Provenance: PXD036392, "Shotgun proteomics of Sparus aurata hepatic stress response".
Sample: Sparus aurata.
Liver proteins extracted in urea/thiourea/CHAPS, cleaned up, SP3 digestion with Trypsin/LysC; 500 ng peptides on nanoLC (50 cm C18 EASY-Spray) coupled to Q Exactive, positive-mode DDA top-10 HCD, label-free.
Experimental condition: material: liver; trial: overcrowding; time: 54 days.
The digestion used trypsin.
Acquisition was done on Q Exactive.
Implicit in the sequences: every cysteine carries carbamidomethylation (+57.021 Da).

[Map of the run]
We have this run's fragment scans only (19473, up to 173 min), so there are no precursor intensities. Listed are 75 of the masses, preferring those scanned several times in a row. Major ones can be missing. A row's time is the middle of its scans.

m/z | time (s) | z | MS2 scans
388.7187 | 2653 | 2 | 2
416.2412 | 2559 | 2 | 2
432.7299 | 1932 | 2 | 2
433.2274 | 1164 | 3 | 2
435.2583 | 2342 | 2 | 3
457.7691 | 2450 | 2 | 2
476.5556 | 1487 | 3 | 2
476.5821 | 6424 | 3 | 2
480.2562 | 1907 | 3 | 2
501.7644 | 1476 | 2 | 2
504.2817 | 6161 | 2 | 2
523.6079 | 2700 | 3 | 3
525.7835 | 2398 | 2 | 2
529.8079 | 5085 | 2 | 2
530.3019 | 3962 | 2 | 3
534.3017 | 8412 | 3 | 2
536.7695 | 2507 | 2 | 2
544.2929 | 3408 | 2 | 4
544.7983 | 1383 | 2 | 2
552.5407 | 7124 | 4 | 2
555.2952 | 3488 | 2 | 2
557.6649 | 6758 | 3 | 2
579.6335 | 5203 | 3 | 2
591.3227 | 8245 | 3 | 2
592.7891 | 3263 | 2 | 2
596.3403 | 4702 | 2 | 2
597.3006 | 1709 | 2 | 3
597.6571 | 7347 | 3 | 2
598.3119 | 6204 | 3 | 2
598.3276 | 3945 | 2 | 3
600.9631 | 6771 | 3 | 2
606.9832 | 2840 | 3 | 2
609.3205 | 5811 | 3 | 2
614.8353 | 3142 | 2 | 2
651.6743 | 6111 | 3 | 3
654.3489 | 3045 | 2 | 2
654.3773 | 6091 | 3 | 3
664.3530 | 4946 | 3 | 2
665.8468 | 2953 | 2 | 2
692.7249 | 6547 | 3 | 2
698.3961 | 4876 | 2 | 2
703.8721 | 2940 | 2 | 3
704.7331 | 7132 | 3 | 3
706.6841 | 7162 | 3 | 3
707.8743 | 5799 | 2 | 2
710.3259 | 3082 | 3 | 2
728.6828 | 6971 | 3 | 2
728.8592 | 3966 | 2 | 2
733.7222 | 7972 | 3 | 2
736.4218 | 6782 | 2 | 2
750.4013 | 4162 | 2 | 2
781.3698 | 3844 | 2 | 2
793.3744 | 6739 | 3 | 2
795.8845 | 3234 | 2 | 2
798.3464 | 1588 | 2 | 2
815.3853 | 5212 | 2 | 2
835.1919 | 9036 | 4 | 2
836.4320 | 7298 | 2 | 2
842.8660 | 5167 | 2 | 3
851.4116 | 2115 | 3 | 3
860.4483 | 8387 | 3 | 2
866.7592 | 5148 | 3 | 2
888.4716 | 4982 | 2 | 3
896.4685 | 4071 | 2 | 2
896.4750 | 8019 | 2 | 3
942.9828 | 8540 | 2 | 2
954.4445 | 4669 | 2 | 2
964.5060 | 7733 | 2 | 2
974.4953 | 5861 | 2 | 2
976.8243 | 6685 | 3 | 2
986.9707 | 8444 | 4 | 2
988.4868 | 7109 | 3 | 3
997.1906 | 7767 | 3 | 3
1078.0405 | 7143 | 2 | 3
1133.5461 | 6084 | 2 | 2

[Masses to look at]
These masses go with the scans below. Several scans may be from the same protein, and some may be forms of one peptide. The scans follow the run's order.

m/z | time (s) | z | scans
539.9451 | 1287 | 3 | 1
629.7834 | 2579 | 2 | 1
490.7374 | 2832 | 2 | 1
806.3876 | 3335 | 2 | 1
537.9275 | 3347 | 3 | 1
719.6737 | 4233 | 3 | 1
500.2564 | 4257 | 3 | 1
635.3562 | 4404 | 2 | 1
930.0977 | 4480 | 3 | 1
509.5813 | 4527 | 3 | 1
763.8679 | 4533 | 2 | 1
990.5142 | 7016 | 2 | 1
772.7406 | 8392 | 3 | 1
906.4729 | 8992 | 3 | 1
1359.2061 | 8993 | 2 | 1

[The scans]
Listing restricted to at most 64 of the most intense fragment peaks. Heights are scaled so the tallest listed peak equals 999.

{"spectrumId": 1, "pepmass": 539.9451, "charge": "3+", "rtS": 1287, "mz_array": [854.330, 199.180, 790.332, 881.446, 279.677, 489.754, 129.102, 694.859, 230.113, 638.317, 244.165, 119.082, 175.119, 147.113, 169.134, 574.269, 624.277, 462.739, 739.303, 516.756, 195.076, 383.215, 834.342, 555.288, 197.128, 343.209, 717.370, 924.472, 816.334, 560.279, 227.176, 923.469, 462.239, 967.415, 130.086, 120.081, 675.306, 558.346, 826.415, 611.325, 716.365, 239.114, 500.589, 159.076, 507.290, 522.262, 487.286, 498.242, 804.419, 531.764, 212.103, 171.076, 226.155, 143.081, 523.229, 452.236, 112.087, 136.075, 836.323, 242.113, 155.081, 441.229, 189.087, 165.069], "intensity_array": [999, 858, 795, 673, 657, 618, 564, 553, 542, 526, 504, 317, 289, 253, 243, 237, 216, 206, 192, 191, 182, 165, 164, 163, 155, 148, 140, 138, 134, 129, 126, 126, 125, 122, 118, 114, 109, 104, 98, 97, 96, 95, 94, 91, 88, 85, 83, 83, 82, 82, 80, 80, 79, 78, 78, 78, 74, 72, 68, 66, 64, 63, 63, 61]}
Peptide call: TQIKDETEDIRNR
Certainty: firm
Source protein: Uncharacterized LOC115589959 (LOC115589959, A0A671VAR3)
Peak labels: Imm-R-NH3 = 112.087, y1 = 175.119, b2-H2O = 212.103, b2 = 230.113, y4²⁺ = 279.677, y7²⁺ = 452.236, y8²⁺ = 516.756, y4 = 558.346, y9²⁺ = 574.269, y10²⁺ = 638.317, y11²⁺ = 694.859
Probable second peptide in the scan: LIDDTNM(ox)SR (2+), giving b2 = 227.176, y4 = 523.229, y5 = 624.277, y6 = 739.303, y7 = 854.330, y8 = 967.415

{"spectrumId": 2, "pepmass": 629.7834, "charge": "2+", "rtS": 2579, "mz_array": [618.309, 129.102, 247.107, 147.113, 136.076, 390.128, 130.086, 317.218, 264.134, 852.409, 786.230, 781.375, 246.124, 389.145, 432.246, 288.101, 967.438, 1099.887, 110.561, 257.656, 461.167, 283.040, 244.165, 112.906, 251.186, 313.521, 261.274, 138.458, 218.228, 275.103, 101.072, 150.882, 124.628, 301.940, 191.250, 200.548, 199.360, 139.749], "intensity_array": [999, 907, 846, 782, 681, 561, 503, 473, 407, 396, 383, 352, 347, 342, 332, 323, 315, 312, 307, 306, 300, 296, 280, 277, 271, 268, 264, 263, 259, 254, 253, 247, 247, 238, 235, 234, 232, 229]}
Peptide call: QYDAYGEDGLK
Certainty: firm
Source protein: DnaJ homolog subfamily B member 11 (DNAJB11, A0A671YFW7)
Peak labels: a1 = 101.072, y1-H2O = 129.102, y1-NH3 = 130.086, Imm-Y = 136.076, y1 = 147.113, a2 = 264.134, b2-NH3 = 275.103, y3 = 317.218, b3-H2O = 389.145, b3-NH3 = 390.128, y4 = 432.246, b4-NH3 = 461.167, y6 = 618.309, y7 = 781.375, y8 = 852.409, y9 = 967.438

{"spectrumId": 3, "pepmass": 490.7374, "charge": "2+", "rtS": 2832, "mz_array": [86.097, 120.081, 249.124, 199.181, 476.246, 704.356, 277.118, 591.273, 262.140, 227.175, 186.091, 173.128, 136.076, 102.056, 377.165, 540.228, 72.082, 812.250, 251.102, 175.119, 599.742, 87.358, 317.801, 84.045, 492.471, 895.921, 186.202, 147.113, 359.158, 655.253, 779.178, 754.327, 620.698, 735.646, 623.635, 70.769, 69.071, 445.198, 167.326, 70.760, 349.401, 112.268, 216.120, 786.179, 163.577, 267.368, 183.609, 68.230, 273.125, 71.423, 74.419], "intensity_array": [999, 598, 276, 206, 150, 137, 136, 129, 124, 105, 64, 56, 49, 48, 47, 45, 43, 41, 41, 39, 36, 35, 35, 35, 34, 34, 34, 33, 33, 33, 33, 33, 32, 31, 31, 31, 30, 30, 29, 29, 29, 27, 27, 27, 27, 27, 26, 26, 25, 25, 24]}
Peptide call: FELDTAER
Certainty: good
Source protein: Dolichyl-diphosphooligosaccharide--protein glycosyltransferase subunit 2 (RPN2, A0A671Z421)
Peak labels: Imm-E-H2O = 84.045, Imm-L/I = 86.097, Imm-E = 102.056, Imm-F = 120.081, y1 = 175.119, a2 = 249.124, b2 = 277.118, y4 = 476.246, y5 = 591.273, y6 = 704.356

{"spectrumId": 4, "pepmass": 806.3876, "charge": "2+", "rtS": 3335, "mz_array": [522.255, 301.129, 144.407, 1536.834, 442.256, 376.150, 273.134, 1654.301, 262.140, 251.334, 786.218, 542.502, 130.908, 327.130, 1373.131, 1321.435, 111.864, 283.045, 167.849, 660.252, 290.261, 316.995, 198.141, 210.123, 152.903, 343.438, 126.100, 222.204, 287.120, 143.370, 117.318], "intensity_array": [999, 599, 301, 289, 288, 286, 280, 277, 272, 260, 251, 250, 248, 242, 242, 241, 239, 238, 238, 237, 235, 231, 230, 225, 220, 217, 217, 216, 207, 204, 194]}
Peptide call: HYETVTYPVPYDK
Certainty: good
Source protein: glucuronosyltransferase (LOC115573261, A0A671YTP2)
Peak labels: y2 = 262.140, a2 = 273.134, b2 = 301.129, PYD internal = 376.150, y4 = 522.255

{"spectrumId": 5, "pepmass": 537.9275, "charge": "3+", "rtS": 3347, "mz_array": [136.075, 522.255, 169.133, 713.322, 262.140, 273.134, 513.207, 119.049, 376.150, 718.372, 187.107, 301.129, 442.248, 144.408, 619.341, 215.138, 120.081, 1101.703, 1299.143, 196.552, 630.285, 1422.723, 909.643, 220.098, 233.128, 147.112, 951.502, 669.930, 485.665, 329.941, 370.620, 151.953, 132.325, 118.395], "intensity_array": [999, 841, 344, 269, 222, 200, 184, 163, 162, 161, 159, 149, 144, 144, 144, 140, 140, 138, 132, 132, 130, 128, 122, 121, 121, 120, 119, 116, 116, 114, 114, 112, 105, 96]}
The same neutral mass as scan 4, at another charge and at about the same time. Recurring here: scan 4's b2, y2 and y4.
Peptide call: HYETVTYPVPYDK
Certainty: firm
Source protein: glucuronosyltransferase (LOC115573261, A0A671YTP2)
Peak labels: Imm-Y = 136.075, y1 = 147.112, y2 = 262.140, a2 = 273.134, b2 = 301.129, PYD internal = 376.150, b4-H2O = 513.207, y4 = 522.255, b5 = 630.285, b6-H2O = 713.322, y6 = 718.372

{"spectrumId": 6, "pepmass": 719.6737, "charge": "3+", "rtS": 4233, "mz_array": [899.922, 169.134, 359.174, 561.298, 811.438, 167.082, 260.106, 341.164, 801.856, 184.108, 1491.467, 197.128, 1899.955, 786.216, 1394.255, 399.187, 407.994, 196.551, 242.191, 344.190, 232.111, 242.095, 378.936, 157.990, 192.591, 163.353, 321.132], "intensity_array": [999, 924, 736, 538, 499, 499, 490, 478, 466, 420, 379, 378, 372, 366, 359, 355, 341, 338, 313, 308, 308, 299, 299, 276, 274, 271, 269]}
Peptide call: QMVPVSDQDMNTHLAEVSR
Certainty: good
Source protein: Plexin b2a, tandem duplicate 1 (PLXNB2, A0A671Y1Q8)
Peak labels: VP-CO internal = 169.134, VP internal = 197.128, a2 = 232.111, b2-H2O = 242.095, b2 = 260.106, b3-H2O = 341.164, y3-NH3 = 344.190, b3 = 359.174, PVSD internal = 399.187, y5 = 561.298, y14²⁺ = 801.856, y7 = 811.438, y16²⁺ = 899.922

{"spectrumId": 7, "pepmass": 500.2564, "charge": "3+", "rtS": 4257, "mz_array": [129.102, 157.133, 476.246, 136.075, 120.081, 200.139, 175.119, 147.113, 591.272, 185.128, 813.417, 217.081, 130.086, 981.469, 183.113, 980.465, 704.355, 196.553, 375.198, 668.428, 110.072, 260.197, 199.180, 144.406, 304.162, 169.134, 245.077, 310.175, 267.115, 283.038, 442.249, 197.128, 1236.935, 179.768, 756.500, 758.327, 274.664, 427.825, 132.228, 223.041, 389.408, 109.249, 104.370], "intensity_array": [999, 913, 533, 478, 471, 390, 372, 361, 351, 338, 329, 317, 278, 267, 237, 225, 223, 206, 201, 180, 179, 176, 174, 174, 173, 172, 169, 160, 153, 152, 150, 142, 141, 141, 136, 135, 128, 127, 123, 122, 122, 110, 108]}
Relative to scan 3, the neutral mass is about 518.29 Da heavier. Shared peaks include that scan's y1, y4, y5 and y6.
Peptide call: NLYKFELDTAER
Certainty: firm
Source protein: Dolichyl-diphosphooligosaccharide--protein glycosyltransferase subunit 2 (RPN2, A0A671Z421)
Peak labels: Imm-F = 120.081, Imm-Y = 136.075, y1 = 175.119, a2 = 200.139, y2 = 304.162, y3 = 375.198, y4 = 476.246, y5 = 591.272, y6 = 704.355, y8 = 980.465, y8 iso1 = 981.469

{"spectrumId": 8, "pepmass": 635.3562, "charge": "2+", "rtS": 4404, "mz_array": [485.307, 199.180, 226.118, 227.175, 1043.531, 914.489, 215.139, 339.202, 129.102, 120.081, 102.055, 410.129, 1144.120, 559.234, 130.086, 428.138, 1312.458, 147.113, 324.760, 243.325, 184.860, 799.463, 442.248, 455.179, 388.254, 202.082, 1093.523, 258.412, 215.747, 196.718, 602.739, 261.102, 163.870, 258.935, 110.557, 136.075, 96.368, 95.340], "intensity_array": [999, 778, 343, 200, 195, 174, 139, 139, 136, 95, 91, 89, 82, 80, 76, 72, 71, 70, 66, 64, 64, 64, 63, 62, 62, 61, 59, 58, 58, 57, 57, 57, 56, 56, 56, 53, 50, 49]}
Peptide call: ILEDNSLPQIK
Certainty: firm
Source protein: Pyruvate dehydrogenase E1 component subunit beta (PDHB, A0A671XX00)
Peak labels: Imm-E = 102.055, y1-H2O = 129.102, y1-NH3 = 130.086, y1 = 147.113, a2 = 199.180, NS internal = 202.082, PQ internal = 226.118, b2 = 227.175, LPQ internal = 339.202, y3 = 388.254, y4 = 485.307, y7 = 799.463, y8 = 914.489, y9 = 1043.531

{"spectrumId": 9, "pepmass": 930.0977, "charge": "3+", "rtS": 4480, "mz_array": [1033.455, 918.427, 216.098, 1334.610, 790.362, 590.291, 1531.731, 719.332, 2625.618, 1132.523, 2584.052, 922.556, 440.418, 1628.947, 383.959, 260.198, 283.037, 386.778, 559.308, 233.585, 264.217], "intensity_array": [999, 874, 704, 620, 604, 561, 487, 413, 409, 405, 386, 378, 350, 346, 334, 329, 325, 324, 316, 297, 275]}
Peptide call: VSTPDTPSPDAESGITTVDGAAEGEQTR
Certainty: good
Source protein: Tubulin-specific chaperone C (TBCC, A0A671X8M0)
Peak labels: y5 = 590.291, y6 = 719.332, y7 = 790.362, y9 = 918.427, y10 = 1033.455, y11 = 1132.523, y13 = 1334.610

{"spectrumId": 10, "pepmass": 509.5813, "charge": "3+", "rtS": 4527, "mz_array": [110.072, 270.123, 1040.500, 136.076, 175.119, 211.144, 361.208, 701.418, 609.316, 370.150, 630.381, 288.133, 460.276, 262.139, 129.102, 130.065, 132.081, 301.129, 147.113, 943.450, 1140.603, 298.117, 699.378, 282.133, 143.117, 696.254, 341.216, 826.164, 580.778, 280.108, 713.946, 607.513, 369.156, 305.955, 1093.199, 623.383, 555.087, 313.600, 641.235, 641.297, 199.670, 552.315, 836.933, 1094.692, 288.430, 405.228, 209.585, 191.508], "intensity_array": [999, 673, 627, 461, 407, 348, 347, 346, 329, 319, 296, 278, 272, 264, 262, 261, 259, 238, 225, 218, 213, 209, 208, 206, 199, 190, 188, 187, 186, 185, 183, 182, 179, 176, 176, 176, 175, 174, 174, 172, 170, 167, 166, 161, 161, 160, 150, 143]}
Peptide call: VSYHPEDFTYLR
Certainty: good
Source protein: Uncharacterized LOC115566868 (LOC115566868, A0A671W921)
Peak labels: Imm-H = 110.072, Imm-Y = 136.076, y1 = 175.119, y4 = 552.315, y5 = 699.378, y7 = 943.450, y8 = 1040.500

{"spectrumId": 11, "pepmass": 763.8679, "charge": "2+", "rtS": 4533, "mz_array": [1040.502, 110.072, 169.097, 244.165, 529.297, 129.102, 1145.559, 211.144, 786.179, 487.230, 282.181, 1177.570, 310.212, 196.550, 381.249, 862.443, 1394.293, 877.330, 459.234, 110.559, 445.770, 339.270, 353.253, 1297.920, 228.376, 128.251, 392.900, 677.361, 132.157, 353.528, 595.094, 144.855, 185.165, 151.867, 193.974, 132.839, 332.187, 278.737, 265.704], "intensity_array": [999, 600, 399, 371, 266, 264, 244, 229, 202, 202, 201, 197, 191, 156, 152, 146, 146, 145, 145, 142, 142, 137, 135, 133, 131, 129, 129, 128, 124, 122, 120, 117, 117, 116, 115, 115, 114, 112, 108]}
Peptide call: VSYHPEDFTYLR
Certainty: tentative
Source protein: Uncharacterized LOC115566868 (LOC115566868, A0A671W921), if the peptide is right
Peak labels: Imm-H = 110.072, b2-H2O = 169.097, a4 = 459.234, b4 = 487.230, y8 = 1040.502, y9 = 1177.570
Probable second peptide in the scan: APLVMGNTNVGPDIK (2+), giving b3 = 282.181, b4 = 381.249, y5 = 529.297, y11 = 1145.559

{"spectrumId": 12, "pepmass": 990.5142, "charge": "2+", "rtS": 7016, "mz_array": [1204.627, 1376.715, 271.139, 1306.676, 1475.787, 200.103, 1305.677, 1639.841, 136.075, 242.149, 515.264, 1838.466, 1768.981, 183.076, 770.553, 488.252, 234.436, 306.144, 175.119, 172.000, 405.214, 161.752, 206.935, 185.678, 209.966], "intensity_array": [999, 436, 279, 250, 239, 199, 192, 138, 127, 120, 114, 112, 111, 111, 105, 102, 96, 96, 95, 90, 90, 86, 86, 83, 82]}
Peptide call: AQAAYVATPGEVLAQSFTR
Certainty: good
Source protein: Plexin b2a, tandem duplicate 1 (PLXNB2, A0A671Y1Q8)
Peak labels: Imm-Y = 136.075, y1 = 175.119, b2-NH3 = 183.076, b2 = 200.103, b3 = 271.139, AAY internal = 306.144, AAYV internal = 405.214, y11 = 1204.627, y12 = 1305.677, y12 iso1 = 1306.676, y13 = 1376.715, y14 = 1475.787

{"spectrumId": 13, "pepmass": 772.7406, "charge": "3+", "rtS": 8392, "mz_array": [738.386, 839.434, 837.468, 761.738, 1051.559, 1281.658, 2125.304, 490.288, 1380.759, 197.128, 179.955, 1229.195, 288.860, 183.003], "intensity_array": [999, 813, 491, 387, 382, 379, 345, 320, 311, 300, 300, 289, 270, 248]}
Peptide call: ERGAPLNTPVTEDVFSILTEK
Certainty: good
Source protein: Electron transfer flavoprotein-ubiquinone oxidoreductase (ETFDH, A0A671VQ53)
Peak labels: PV internal = 197.128, y4 = 490.288, b7 = 738.386, y7 = 837.468, b8 = 839.434, y9 = 1051.559, y11 = 1281.658

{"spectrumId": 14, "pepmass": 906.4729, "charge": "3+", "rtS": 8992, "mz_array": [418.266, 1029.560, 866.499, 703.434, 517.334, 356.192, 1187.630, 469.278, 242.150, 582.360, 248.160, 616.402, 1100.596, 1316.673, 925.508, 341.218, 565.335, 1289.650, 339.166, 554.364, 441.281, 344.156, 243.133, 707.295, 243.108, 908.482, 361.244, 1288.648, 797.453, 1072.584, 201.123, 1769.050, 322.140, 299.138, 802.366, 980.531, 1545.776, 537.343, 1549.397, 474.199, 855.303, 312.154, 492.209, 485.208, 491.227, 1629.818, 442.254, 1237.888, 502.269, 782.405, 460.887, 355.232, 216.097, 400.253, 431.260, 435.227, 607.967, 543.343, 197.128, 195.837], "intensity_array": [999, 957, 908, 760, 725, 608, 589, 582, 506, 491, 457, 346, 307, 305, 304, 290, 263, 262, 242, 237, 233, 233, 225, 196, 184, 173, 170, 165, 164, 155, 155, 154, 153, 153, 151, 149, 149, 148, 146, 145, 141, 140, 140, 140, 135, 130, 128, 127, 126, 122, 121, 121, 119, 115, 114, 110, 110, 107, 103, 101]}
Peptide call: LQNLLSQQFTDLESAYYSVVGLTK
Certainty: firm
Source protein: Dolichyl-diphosphooligosaccharide--protein glycosyltransferase subunit 2 (RPN2, A0A671Z421)
Peak labels: y4-NH3²⁺ = 201.123, SQ internal = 216.097, b2 = 242.150, QN internal = 243.108, LE internal = 243.133, y2 = 248.160, SAY internal = 322.140, b3-NH3 = 339.166, NLL internal = 341.218, SQQ internal = 344.156, b3 = 356.192, y3 = 361.244, y4-H2O = 400.253, y4 = 418.266, a4 = 441.281, b4 = 469.278, SQQF internal = 491.227, QFTD internal = 492.209, y5 = 517.334, a5 = 554.364, b5-NH3 = 565.335, b5 = 582.360, y6 = 616.402, y7 = 703.434, b7 = 797.453, y8 = 866.499, b8-NH3 = 908.482, b8 = 925.508, y9 = 1029.560, b9 = 1072.584, y10 = 1100.596, y11 = 1187.630, b11 = 1288.648, y12 = 1316.673

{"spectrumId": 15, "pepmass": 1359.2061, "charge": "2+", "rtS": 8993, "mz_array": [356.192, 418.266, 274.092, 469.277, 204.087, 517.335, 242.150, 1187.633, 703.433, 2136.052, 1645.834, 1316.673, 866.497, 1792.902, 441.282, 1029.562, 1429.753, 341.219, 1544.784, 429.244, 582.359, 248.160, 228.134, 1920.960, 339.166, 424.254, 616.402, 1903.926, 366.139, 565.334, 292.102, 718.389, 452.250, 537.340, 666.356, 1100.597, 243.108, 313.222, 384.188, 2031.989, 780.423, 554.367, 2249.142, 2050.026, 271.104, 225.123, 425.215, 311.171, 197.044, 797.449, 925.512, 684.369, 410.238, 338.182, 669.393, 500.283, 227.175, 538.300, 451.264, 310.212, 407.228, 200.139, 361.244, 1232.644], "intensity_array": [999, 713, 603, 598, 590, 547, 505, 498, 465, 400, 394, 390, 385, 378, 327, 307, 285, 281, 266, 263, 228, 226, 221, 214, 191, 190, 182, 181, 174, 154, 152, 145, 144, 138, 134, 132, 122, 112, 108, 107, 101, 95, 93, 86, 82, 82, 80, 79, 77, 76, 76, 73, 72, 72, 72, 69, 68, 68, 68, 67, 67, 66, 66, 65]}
The same neutral mass as scan 14, at another charge and at about the same time. Recurring here: scan 14's y5, y6, y7, y8, y9, y10, y11 and y12.
Peptide call: LQNLLSQQFTDLESAYYSVVGLTK
Certainty: firm
Source protein: Dolichyl-diphosphooligosaccharide--protein glycosyltransferase subunit 2 (RPN2, A0A671Z421)
Peak labels: NL-CO internal = 200.139, b2-NH3 = 225.123, LL internal = 227.175, NL internal = 228.134, b2 = 242.150, QN internal = 243.108, y2 = 248.160, b3-H2O = 338.182, b3-NH3 = 339.166, NLL internal = 341.219, b3 = 356.192, y3 = 361.244, y4 = 418.266, a4 = 441.282, b4-H2O = 451.264, b4-NH3 = 452.250, b4 = 469.277, y5 = 517.335, a5 = 554.367, b5-NH3 = 565.334, b5 = 582.359, y6 = 616.402, b6 = 669.393, y7 = 703.433, b7-NH3 = 780.423, b7 = 797.449, y8 = 866.497, b8 = 925.512, y9 = 1029.562, y10 = 1100.597, y11 = 1187.633, y12 = 1316.673, y13 = 1429.753, y14 = 1544.784, y15 = 1645.834, y16 = 1792.902, y17-NH3 = 1903.926, y17 = 1920.960, y18-NH3 = 2031.989, y19 = 2136.052, y20 = 2249.142

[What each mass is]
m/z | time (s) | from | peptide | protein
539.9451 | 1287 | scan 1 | TQIKDETEDIRNR | Uncharacterized LOC115589959 (A0A671VAR3)
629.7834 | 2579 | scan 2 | QYDAYGEDGLK | DNAJB11
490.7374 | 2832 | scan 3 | FELDTAER | RPN2
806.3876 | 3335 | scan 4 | HYETVTYPVPYDK | glucuronosyltransferase (A0A671YTP2)
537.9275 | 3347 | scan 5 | HYETVTYPVPYDK | glucuronosyltransferase (A0A671YTP2)
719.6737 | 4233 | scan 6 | QMVPVSDQDMNTHLAEVSR | PLXNB2
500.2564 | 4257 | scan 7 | NLYKFELDTAER | RPN2
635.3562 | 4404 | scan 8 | ILEDNSLPQIK | PDHB
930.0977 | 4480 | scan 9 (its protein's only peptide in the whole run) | VSTPDTPSPDAESGITTVDGAAEGEQTR | TBCC (rests on one peptide)
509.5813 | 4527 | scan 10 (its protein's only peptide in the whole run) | VSYHPEDFTYLR | Uncharacterized LOC115566868 (A0A671W921) (rests on one peptide)
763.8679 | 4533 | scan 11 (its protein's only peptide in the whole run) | VSYHPEDFTYLR (uncertain) | Uncharacterized LOC115566868 (A0A671W921), if the peptide is right (rests on one peptide)
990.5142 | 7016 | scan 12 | AQAAYVATPGEVLAQSFTR | PLXNB2
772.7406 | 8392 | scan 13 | ERGAPLNTPVTEDVFSILTEK | ETFDH
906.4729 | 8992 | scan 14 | LQNLLSQQFTDLESAYYSVVGLTK | RPN2
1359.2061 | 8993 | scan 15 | LQNLLSQQFTDLESAYYSVVGLTK | RPN2

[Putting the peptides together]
- Scans 3, 7, 14 and 15: 3 peptides of Dolichyl-diphosphooligosaccharide--protein glycosyltransferase subunit 2 (RPN2, A0A671Z421). These scans cover residues 37-60 and 457-468 of its 653 residues.
- Scans 6 and 12: 2 peptides of Plexin b2a, tandem duplicate 1 (PLXNB2, A0A671Y1Q8). These scans cover residues 279-297 and 1790-1808 of its 1867 residues.